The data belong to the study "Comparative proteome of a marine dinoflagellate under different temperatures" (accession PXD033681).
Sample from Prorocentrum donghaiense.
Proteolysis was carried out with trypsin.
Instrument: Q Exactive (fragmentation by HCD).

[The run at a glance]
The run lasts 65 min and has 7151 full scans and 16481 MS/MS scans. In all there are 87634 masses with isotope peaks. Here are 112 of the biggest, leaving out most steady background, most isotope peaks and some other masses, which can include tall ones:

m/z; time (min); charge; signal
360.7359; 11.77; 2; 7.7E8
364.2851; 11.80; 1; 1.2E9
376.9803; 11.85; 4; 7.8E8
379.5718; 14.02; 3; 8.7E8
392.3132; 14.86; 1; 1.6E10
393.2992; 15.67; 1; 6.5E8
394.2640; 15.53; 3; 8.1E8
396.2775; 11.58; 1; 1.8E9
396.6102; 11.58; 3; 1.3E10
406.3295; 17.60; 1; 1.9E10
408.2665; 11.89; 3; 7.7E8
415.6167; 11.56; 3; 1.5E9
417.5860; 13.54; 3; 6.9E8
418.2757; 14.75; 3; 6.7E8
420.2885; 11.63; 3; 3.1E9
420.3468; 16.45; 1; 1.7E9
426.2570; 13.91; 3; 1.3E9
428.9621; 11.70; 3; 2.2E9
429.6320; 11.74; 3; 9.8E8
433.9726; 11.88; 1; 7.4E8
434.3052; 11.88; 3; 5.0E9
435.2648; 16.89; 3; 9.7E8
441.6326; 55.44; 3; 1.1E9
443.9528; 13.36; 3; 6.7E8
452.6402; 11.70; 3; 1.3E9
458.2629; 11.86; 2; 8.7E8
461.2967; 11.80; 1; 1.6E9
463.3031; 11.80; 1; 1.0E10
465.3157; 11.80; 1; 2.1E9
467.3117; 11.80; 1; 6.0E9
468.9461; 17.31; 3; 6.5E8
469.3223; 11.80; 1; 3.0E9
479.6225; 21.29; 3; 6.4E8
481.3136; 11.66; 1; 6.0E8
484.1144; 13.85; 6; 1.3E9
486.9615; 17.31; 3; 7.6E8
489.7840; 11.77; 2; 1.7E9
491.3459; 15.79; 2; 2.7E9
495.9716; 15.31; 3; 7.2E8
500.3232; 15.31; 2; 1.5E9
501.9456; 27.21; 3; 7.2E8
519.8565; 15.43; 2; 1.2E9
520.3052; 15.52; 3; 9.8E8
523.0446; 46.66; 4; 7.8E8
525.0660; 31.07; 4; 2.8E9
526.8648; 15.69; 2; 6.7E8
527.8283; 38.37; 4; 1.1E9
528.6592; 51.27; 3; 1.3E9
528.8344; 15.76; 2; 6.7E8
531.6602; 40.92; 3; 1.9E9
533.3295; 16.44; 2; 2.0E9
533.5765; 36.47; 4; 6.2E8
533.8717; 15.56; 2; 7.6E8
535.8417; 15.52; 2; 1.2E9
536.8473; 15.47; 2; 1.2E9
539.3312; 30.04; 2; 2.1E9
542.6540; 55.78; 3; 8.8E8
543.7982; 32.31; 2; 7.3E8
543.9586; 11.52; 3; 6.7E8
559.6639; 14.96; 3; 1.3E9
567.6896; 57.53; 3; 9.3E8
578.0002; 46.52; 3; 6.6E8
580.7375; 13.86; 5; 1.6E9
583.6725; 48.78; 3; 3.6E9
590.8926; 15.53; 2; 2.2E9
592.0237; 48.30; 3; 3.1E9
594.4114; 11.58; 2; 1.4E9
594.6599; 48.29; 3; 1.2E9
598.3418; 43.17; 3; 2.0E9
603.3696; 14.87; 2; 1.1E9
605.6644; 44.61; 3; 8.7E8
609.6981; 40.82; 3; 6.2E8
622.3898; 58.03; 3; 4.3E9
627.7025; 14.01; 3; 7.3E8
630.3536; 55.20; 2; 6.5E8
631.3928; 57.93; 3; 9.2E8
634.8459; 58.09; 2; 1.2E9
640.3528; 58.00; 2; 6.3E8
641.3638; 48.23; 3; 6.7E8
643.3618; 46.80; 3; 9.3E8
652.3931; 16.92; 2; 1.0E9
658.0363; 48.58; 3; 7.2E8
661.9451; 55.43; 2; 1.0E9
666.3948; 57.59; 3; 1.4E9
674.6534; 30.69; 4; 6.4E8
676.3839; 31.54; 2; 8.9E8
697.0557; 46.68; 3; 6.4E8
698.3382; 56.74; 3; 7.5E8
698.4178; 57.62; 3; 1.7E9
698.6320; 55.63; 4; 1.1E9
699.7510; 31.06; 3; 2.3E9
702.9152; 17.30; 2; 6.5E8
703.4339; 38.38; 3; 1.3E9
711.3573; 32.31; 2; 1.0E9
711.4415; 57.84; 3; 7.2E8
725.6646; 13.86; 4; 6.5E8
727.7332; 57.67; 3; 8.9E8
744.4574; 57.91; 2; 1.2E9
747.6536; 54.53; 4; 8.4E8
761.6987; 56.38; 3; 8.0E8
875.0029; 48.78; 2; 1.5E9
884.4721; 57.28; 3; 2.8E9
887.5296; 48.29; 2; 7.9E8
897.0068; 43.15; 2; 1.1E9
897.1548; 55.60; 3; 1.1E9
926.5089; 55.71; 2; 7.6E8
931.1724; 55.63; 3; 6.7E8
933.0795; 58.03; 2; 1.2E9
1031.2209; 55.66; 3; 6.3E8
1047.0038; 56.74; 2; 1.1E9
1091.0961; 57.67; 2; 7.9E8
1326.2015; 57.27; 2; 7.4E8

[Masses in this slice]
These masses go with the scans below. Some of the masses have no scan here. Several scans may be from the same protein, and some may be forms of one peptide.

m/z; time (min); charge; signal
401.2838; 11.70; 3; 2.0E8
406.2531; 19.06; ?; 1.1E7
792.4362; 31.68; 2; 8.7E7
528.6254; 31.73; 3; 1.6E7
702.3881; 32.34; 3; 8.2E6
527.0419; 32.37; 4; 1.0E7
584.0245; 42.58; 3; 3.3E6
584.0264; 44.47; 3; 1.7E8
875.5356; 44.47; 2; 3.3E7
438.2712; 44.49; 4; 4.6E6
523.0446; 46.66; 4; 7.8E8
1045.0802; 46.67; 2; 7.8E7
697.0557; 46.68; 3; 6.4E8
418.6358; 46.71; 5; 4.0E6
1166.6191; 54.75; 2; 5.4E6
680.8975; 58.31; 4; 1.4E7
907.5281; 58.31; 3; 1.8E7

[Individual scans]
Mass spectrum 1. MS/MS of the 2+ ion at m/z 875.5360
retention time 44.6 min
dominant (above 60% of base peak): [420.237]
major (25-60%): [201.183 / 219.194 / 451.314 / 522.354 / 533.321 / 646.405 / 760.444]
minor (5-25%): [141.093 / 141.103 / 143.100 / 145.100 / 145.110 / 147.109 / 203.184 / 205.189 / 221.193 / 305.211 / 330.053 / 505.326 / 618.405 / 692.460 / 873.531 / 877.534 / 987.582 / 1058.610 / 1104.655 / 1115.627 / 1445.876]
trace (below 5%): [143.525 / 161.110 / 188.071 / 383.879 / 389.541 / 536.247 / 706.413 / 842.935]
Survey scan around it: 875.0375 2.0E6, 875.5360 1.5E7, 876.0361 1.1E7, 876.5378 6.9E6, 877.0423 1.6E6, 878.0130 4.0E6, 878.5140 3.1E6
Putative peptide: [iTRAQ8plex]-DLLNINAGIAK[iTRAQ8plex] (prob. 99%)
Assigned peaks: {"tag ion": 305.211, "b1": 420.237, "y1": 451.314, "a2": 505.326, "y2": 522.354, "b2": 533.321, "a3": 618.405, "b3": 646.405, "y4": 692.460, "b4": 760.444, "b5": 873.531, "y6": 877.534, "b6": 987.582, "b7": 1058.610, "y8": 1104.655, "b8": 1115.627}

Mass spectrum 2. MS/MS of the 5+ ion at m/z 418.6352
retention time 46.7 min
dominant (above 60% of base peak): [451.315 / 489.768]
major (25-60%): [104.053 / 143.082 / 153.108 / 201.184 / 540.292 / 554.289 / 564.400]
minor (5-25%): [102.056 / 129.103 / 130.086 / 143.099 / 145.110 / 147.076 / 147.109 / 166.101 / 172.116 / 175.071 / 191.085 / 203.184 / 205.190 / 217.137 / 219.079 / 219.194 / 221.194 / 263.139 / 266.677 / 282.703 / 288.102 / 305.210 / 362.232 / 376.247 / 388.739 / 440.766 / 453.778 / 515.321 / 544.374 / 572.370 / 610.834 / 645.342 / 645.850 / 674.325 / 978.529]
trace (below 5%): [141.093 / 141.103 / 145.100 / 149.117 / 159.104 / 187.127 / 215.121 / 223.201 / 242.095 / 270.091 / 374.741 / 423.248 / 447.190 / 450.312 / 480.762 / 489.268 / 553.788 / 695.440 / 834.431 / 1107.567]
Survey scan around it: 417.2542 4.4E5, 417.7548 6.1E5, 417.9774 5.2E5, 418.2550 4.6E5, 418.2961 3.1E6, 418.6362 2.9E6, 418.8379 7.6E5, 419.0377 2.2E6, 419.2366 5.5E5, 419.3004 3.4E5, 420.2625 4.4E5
Putative peptide: [iTRAQ8plex]-ARPFSDELSSMIK[iTRAQ8plex] (prob. 99%)
Assigned peaks: {"E immonium": 102.056, "M immonium": 104.053, "int SS-CO": 147.076, "int SS": 175.071, "int SM-CO": 191.085, "int SM": 219.079, "b2++": 266.677, "y2++": 282.703, "tag ion": 305.210, "b1": 376.247, "b4++": 388.739, "b5-H2O++": 423.248, "y1": 451.315, "b6-H2O++": 480.762, "b6++": 489.768, "b2-NH3": 515.321, "b7++": 554.289, "y2": 564.400, "b8++": 610.834, "b9-H2O++": 645.342, "y3": 695.440, "b6": 978.529, "b7": 1107.567}

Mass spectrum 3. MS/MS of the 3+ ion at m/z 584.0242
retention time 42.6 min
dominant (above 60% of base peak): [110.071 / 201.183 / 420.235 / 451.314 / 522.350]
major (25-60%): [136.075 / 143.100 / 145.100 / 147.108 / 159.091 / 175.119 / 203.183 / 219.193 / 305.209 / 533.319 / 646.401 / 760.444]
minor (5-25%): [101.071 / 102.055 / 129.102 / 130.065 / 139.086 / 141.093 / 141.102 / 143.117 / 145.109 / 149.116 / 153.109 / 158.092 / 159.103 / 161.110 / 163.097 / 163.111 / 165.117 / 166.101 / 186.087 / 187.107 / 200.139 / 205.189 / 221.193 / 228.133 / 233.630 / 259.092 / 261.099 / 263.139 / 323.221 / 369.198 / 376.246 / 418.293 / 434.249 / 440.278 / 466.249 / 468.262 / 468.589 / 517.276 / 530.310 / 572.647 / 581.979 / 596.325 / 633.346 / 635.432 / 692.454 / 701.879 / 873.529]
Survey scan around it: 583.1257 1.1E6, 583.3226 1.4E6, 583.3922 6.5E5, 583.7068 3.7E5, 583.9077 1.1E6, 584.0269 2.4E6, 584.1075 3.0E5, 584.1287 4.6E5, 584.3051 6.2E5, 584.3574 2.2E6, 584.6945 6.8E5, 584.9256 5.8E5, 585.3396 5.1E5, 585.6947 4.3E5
Same neutral mass as scan 1, at another charge, but 2 min earlier. The peaks in common include scan 1's b1, b2, b3, b4, b5, y1, y2 and y4.
Putative peptide: [iTRAQ8plex]-DLLNINAGIAK[iTRAQ8plex] (prob. 99%)
Assigned peaks: {"tag ion": 305.209, "b1": 420.235, "y1": 451.314, "y2": 522.350, "b2": 533.319, "y3": 635.432, "b3": 646.401, "y4": 692.454, "b4": 760.444, "b5": 873.529}

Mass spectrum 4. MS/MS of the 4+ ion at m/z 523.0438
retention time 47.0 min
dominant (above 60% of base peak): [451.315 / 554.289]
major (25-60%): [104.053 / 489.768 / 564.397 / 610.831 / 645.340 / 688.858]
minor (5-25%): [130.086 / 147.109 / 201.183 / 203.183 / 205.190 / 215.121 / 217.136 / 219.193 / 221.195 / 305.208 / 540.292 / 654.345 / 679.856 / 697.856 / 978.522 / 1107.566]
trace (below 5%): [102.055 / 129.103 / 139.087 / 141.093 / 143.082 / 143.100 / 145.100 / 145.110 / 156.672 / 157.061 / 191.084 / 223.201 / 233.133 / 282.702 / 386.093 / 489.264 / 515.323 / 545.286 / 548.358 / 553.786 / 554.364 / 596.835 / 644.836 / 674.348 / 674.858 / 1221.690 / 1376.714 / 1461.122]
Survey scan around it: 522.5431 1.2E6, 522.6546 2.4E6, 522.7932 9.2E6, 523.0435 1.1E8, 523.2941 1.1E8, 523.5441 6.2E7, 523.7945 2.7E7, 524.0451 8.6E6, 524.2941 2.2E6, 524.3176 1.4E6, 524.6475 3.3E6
Same neutral mass as scan 2, at another charge and at about the same time. Recurring here: scan 2's b6, b6++, b7, b7++, b8++, y1, y2 and y2++.
Putative peptide: [iTRAQ8plex]-ARPFSDELSSMIK[iTRAQ8plex] (prob. 99%)
Assigned peaks: {"E immonium": 102.055, "M immonium": 104.053, "y2++": 282.702, "tag ion": 305.208, "y1": 451.315, "b6++": 489.768, "b2-NH3": 515.323, "b7-H2O++": 545.286, "b7++": 554.289, "y2": 564.397, "b8++": 610.831, "b9-H2O++": 645.340, "b9++": 654.345, "b10-H2O++": 688.858, "b10++": 697.856, "b6": 978.522, "b7": 1107.566, "b10-H2O": 1376.714}

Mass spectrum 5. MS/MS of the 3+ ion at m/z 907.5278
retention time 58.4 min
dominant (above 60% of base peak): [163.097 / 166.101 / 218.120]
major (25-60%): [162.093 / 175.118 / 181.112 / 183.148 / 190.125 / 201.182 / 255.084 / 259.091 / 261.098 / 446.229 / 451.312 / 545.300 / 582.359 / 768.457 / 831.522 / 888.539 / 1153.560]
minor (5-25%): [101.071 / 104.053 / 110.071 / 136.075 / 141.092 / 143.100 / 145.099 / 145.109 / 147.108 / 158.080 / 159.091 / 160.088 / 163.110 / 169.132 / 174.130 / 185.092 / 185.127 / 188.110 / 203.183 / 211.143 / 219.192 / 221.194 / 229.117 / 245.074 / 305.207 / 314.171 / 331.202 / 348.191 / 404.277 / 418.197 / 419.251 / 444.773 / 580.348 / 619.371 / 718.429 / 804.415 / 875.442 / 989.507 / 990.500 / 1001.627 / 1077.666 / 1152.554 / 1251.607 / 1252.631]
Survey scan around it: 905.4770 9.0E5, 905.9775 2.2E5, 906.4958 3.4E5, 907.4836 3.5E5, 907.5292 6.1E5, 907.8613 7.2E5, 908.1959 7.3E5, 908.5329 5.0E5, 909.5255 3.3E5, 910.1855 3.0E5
Putative peptide: [iTRAQ8plex]-NLSVIGILADEVDPLVSVMK[iTRAQ8plex] (prob. 99%)
Assigned peaks: {"M immonium": 104.053, "b1": 419.251, "y1": 451.312, "y2": 582.359, "b3": 619.371, "b4": 718.429, "y4": 768.457, "b5": 831.522, "b6": 888.539, "b7": 1001.627, "y7": 1077.666}

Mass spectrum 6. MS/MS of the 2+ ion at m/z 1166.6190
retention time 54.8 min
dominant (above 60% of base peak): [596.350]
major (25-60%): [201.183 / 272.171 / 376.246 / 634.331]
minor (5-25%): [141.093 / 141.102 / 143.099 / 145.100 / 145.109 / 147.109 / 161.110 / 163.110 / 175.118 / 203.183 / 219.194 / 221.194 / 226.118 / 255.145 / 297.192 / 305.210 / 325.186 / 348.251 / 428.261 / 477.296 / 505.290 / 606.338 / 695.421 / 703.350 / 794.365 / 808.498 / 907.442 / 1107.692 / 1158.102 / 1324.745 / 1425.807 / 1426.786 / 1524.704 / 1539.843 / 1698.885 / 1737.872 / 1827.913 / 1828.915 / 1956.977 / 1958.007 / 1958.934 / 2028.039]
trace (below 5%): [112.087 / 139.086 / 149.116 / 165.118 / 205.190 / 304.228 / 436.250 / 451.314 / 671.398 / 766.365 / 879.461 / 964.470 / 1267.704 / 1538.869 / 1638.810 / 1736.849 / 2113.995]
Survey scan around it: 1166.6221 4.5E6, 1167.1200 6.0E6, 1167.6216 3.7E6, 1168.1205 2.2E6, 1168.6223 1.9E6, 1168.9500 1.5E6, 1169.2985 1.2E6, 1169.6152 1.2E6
Putative peptide: [iTRAQ8plex]-AEEC[Carbamidomethyl]LTGC[Carbamidomethyl]SLVLVPAGVPR (prob. 99%)
Assigned peaks: {"R-NH3 immonium": 112.087, "y1": 175.118, "int PAG": 226.118, "y2-NH3": 255.145, "y2": 272.171, "tag ion": 305.210, "int VPAG": 325.186, "a1": 348.251, "b1": 376.246, "y4": 428.261, "a2": 477.296, "b2": 505.290, "y6": 596.350, "a3": 606.338, "b3": 634.331, "y7": 695.421, "a4": 766.365, "b4": 794.365, "y8": 808.498, "b5": 907.442, "y11": 1107.692, "p-NH3++": 1158.102, "y12": 1267.704, "y13": 1324.745, "y14": 1425.807, "b11": 1524.704, "y15": 1538.869, "y16": 1698.885, "y17": 1827.913, "y17 isotope": 1828.915, "y18": 1956.977}

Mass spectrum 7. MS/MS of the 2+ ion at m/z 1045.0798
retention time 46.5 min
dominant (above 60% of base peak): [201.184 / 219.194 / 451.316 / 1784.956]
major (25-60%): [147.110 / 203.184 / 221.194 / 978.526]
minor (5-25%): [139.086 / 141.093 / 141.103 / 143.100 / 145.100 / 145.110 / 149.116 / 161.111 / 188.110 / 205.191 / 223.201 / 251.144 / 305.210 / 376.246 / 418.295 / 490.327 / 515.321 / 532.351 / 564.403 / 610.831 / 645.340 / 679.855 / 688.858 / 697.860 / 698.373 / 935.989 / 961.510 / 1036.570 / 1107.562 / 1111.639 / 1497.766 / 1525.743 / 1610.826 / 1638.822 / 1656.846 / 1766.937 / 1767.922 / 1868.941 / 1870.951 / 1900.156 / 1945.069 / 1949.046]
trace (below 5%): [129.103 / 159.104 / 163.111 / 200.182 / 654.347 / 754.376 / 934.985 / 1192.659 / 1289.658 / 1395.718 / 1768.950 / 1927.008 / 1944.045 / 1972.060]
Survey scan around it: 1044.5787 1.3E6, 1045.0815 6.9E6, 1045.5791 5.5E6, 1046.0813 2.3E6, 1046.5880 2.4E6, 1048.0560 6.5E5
Same neutral mass as scan 4, in a different charge state. The peaks in common include that scan's b6, b7, b8++, b9++, b10++, y1 and y2.
Putative peptide: [iTRAQ8plex]-ARPFSDELSSMIK[iTRAQ8plex] (prob. 99%)
Assigned peaks: {"tag ion": 305.210, "b1": 376.246, "y1": 451.316, "b2-NH3": 515.321, "b2": 532.351, "y2": 564.403, "b8++": 610.831, "b9-H2O++": 645.340, "b9++": 654.347, "b10-H2O++": 688.858, "b10++": 697.860, "b11-H2O++": 754.376, "b6-NH3": 961.510, "b6": 978.526, "p-NH3++": 1036.570, "b7": 1107.562, "y7": 1111.639, "b9-H2O": 1289.658, "a11": 1497.766, "b11": 1525.743, "b12": 1638.822}

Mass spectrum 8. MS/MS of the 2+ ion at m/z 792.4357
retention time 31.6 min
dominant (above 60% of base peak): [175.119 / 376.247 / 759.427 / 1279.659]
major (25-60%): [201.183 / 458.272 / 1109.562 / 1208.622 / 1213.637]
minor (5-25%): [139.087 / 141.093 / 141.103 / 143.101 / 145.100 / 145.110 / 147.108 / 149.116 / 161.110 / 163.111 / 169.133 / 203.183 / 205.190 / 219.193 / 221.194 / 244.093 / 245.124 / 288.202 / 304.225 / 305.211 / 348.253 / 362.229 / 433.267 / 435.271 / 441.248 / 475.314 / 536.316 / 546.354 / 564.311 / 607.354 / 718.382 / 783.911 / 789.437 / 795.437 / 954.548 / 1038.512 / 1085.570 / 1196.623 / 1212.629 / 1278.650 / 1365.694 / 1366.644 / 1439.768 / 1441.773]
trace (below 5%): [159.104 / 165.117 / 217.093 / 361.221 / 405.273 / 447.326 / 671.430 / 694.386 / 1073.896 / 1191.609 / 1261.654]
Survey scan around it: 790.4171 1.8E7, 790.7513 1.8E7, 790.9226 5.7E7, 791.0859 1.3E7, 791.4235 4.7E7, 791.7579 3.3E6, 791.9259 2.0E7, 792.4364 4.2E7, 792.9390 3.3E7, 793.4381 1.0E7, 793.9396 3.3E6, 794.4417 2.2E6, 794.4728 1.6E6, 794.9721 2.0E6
Putative peptide: [iTRAQ8plex]-AVANETSATFLR (prob. 99%)
Assigned peaks: {"y1": 175.119, "int NE": 244.093, "y2": 288.202, "tag ion": 305.211, "a1": 348.253, "b1": 376.247, "y3": 435.271, "a2": 447.326, "b2": 475.314, "y4": 536.316, "b3": 546.354, "y5": 607.354, "y6": 694.386, "p-NH3++": 783.911, "b5": 789.437, "y7": 795.437, "y9": 1038.512, "y10": 1109.562, "y11-NH3": 1191.609, "y11": 1208.622, "b10-H2O": 1278.650, "b10-NH3": 1279.659}

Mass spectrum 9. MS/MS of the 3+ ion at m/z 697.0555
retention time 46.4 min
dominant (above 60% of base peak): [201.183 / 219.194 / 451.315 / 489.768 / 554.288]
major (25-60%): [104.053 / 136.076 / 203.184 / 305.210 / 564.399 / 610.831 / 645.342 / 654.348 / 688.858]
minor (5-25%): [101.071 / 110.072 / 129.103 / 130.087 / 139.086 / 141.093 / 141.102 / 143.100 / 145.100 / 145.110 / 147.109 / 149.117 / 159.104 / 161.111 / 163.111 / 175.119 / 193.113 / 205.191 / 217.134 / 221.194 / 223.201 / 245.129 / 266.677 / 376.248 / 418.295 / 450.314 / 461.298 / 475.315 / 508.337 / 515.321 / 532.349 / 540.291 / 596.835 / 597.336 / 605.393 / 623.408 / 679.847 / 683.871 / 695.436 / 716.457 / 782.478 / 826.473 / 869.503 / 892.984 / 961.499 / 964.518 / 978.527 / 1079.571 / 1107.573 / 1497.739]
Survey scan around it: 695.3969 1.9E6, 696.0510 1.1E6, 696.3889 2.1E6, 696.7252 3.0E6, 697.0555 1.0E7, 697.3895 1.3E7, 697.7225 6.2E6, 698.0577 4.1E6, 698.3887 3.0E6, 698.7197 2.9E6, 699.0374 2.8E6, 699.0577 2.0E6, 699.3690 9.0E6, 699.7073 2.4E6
The same neutral mass as scan 7, at another charge and at about the same time. Recurring here: scan 7's b1, b2, b6, b7, b8++, b9++, y1 and y2.
Putative peptide: [iTRAQ8plex]-ARPFSDELSSMIK[iTRAQ8plex] (prob. 99%)
Assigned peaks: {"M immonium": 104.053, "int PF-CO": 217.134, "int PF": 245.129, "b2++": 266.677, "tag ion": 305.210, "b1": 376.248, "y1": 451.315, "b6++": 489.768, "b2-NH3": 515.321, "b2": 532.349, "b7++": 554.288, "y2": 564.399, "b8++": 610.831, "b9-H2O++": 645.342, "b9++": 654.348, "b10-H2O++": 688.858, "y3": 695.436, "y4": 782.478, "y5": 869.503, "b6-NH3": 961.499, "b6": 978.527, "a7": 1079.571, "b7": 1107.573}

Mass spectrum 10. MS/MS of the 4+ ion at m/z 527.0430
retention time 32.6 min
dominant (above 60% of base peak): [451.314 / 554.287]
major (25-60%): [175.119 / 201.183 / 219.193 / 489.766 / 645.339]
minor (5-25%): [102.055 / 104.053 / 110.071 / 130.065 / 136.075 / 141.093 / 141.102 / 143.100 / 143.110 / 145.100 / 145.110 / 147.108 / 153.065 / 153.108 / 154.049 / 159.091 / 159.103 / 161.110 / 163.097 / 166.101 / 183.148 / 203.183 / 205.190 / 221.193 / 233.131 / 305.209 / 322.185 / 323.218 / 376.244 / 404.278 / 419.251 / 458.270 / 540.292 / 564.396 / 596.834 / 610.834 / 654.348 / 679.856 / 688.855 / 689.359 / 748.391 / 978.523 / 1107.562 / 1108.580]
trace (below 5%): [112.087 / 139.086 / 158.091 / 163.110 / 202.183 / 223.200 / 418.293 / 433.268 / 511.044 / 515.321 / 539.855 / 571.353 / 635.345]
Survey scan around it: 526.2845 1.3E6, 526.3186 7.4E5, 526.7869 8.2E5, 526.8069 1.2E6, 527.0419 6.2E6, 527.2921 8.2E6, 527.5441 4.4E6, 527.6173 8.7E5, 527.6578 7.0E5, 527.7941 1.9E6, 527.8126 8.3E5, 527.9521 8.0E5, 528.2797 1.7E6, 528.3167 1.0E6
Against scan 4, the neutral mass is about 16.00 Da heavier. Recurring here: that scan's b6, b6++, b7, b7++, b8++, b9++, y1 and y2.
Putative peptide: [iTRAQ8plex]-ARPFSDELSSM[Oxidation]IK[iTRAQ8plex] (prob. 99%)
Assigned peaks: {"E immonium": 102.055, "M immonium": 104.053, "R-NH3 immonium": 112.087, "tag ion": 305.209, "b1": 376.244, "y1": 451.314, "b6++": 489.766, "b2-NH3": 515.321, "b7++": 554.287, "y2": 564.396, "b8++": 610.834, "b9-H2O++": 645.339, "b9++": 654.348, "b10-H2O++": 688.855, "b10-H2O++ isotope": 689.359, "b6": 978.523, "b7": 1107.562}

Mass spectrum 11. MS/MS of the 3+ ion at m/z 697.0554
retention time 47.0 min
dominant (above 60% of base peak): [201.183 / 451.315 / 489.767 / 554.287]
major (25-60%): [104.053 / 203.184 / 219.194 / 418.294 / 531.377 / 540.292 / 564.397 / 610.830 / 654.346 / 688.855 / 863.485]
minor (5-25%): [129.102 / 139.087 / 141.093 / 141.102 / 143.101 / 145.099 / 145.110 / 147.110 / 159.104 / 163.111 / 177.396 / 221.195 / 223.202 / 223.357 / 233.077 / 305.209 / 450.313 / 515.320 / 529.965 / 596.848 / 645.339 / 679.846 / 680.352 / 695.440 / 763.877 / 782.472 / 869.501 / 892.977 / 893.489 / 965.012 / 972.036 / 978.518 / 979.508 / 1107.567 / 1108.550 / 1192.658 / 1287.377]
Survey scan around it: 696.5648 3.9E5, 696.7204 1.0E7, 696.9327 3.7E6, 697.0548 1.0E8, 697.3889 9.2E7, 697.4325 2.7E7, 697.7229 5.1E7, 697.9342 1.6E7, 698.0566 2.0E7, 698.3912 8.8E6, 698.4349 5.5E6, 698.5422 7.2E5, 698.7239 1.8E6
Same precursor as scan 9. The peaks in common include that scan's b7++, b8++, b9++, y1, y2, y3, y4 and y5.
Putative peptide: [iTRAQ8plex]-ARPFSDELSSMIK[iTRAQ8plex] (prob. 99%)
Assigned peaks: {"M immonium": 104.053, "tag ion": 305.209, "y1": 451.315, "b6++": 489.767, "b2-NH3": 515.320, "b7++": 554.287, "y2": 564.397, "b8++": 610.830, "b9-H2O++": 645.339, "b9++": 654.346, "b10-H2O++": 688.855, "y3": 695.440, "y4": 782.472, "y5": 869.501, "b6": 978.518, "b7": 1107.567}

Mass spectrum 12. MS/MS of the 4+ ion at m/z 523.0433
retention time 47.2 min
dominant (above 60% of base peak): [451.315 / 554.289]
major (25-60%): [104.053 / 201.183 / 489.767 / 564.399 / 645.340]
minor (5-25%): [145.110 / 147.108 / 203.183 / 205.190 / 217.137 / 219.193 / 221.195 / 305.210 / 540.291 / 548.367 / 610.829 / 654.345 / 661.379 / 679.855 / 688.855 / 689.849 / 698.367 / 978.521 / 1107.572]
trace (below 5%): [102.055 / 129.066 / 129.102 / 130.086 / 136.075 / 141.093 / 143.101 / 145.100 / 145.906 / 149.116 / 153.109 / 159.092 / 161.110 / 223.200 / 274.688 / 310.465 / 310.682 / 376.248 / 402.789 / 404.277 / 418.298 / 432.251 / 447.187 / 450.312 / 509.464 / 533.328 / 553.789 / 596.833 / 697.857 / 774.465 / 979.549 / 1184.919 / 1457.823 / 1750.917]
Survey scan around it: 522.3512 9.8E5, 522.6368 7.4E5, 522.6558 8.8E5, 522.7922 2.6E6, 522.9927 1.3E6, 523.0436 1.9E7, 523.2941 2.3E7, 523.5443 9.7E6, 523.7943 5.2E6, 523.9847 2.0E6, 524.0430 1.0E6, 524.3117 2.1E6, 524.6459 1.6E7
Same neutral mass as scan 11, at another charge and at about the same time. Recurring here: that scan's b6, b6++, b7, b7++, b8++, b9++, y1 and y2.
Putative peptide: [iTRAQ8plex]-ARPFSDELSSMIK[iTRAQ8plex] (prob. 99%)
Assigned peaks: {"E immonium": 102.055, "M immonium": 104.053, "tag ion": 305.210, "b1": 376.248, "b5++": 432.251, "int PFSD": 447.187, "y1": 451.315, "b6++": 489.767, "b7++": 554.289, "y2": 564.399, "b8++": 610.829, "b9-H2O++": 645.340, "b9++": 654.345, "b10-H2O++": 688.855, "b10++": 697.857, "b6": 978.521, "b7": 1107.572}

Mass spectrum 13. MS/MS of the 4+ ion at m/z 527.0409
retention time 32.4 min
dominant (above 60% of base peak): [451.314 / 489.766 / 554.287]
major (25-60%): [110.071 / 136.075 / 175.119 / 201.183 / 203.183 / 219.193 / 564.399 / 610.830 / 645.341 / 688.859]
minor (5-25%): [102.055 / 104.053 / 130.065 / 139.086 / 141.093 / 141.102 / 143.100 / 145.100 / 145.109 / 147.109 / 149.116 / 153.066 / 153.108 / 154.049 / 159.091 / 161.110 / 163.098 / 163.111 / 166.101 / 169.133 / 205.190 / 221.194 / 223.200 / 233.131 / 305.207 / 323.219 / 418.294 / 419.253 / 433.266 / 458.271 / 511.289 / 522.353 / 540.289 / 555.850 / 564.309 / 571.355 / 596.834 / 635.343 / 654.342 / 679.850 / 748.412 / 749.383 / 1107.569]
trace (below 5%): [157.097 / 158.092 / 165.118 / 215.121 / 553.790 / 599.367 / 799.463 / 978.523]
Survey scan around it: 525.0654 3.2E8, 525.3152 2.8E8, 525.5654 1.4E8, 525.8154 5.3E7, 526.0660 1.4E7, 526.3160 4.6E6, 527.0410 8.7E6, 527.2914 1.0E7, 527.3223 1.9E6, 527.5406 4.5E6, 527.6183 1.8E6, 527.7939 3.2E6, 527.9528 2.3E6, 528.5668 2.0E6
The same precursor as scan 10 and at about the same time. The peaks in common include that scan's b6, b6++, b7, b7++, b8++, b9++, y1 and y2.
Putative peptide: [iTRAQ8plex]-ARPFSDELSSM[Oxidation]IK[iTRAQ8plex] (prob. 95%)
Assigned peaks: {"E immonium": 102.055, "M immonium": 104.053, "y1": 451.314, "b6++": 489.766, "b7++": 554.287, "y7++": 564.309, "y2": 564.399, "b8++": 610.830, "b9-H2O++": 645.341, "b9++": 654.342, "b10-H2O++": 688.859, "b6": 978.523, "b7": 1107.569}
Looks chimeric with: [iTRAQ8plex]-GAMAM[Oxidation]EVIPVSR, 3+, precursor 527.62. Ions: y1 175.119, b2 433.266, y4 458.271, y5 571.355, b4 635.343, y7 799.463

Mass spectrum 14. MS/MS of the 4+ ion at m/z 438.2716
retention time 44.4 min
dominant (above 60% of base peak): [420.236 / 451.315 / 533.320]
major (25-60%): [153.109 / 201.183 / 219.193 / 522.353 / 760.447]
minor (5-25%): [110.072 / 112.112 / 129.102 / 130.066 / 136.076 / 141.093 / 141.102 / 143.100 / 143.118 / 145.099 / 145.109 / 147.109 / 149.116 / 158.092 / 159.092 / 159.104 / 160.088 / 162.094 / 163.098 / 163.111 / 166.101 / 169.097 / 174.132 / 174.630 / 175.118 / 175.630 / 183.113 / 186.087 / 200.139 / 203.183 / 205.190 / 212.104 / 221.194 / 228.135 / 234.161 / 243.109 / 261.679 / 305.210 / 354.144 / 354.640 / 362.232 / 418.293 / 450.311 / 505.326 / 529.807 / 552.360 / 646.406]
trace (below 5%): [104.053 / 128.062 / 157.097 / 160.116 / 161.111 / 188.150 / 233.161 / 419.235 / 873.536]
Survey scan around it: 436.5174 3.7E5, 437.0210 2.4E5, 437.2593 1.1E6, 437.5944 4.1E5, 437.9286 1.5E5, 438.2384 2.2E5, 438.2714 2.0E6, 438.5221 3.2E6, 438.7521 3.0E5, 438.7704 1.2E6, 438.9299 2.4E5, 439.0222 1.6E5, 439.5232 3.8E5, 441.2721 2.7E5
Same neutral mass as scan 1, in a different charge state and at about the same time. Recurring here: scan 1's b1, b2, b3, b4, b5, y1 and y2.
Putative peptide: [iTRAQ8plex]-DLLNINAGIAK[iTRAQ8plex] (prob. 99%)
Assigned peaks: {"int NAG": 243.109, "y2++": 261.679, "tag ion": 305.210, "b1": 420.236, "y1": 451.315, "a2": 505.326, "y2": 522.353, "b2": 533.320, "b3": 646.406, "b4": 760.447, "b5": 873.536}

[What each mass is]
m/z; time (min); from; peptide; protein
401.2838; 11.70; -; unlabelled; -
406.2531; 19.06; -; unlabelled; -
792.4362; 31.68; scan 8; [iTRAQ8plex]-AVANETSATFLR; AAA+ ATPase domain-containing protein (A0ABN9X0D1)
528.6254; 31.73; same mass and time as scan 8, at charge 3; [iTRAQ8plex]-AVANETSATFLR; AAA+ ATPase domain-containing protein (A0ABN9X0D1)
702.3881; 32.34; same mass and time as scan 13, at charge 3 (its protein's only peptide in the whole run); [iTRAQ8plex]-ARPFSDELSSM[Oxidation]IK[iTRAQ8plex]; F-ATPase gamma subunit (A0ABN9S2D6) (rests on one peptide)
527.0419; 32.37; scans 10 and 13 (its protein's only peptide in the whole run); [iTRAQ8plex]-ARPFSDELSSM[Oxidation]IK[iTRAQ8plex]; F-ATPase gamma subunit (A0ABN9S2D6) (rests on one peptide)
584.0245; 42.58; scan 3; [iTRAQ8plex]-DLLNINAGIAK[iTRAQ8plex]; malate dehydrogenase (A0ABN9SJY1)
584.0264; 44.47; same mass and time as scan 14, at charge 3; [iTRAQ8plex]-DLLNINAGIAK[iTRAQ8plex]; malate dehydrogenase (A0ABN9SJY1)
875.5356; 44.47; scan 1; [iTRAQ8plex]-DLLNINAGIAK[iTRAQ8plex]; malate dehydrogenase (A0ABN9SJY1)
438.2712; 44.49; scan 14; [iTRAQ8plex]-DLLNINAGIAK[iTRAQ8plex]; malate dehydrogenase (A0ABN9SJY1)
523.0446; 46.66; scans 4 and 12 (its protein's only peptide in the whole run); [iTRAQ8plex]-ARPFSDELSSMIK[iTRAQ8plex]; F-ATPase gamma subunit (A0ABN9S2D6) (rests on one peptide)
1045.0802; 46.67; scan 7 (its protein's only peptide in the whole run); [iTRAQ8plex]-ARPFSDELSSMIK[iTRAQ8plex]; F-ATPase gamma subunit (A0ABN9S2D6) (rests on one peptide)
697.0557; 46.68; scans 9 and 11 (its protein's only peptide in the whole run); [iTRAQ8plex]-ARPFSDELSSMIK[iTRAQ8plex]; F-ATPase gamma subunit (A0ABN9S2D6) (rests on one peptide)
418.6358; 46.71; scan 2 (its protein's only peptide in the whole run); [iTRAQ8plex]-ARPFSDELSSMIK[iTRAQ8plex]; F-ATPase gamma subunit (A0ABN9S2D6) (rests on one peptide)
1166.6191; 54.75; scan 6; [iTRAQ8plex]-AEEC[Carbamidomethyl]LTGC[Carbamidomethyl]SLVLVPAGVPR; malate dehydrogenase (A0ABN9SJY1)
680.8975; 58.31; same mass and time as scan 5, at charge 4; [iTRAQ8plex]-NLSVIGILADEVDPLVSVMK[iTRAQ8plex]; AAA+ ATPase domain-containing protein (A0ABN9X0D1)
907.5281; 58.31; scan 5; [iTRAQ8plex]-NLSVIGILADEVDPLVSVMK[iTRAQ8plex]; AAA+ ATPase domain-containing protein (A0ABN9X0D1)

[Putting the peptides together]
- Scans 1, 3, 6 and 14: 2 peptides of malate dehydrogenase (PCOR1329_LOCUS30195, A0ABN9SJY1, Prorocentrum cordatum). These scans cover residues 109-127 and 135-145 of its 2231 residues.
- Scans 5 and 8: 2 peptides of AAA+ ATPase domain-containing protein (PCOR1329_LOCUS71085, A0ABN9X0D1, Prorocentrum cordatum). These scans cover residues 50-69 and 132-143 of its 538 residues.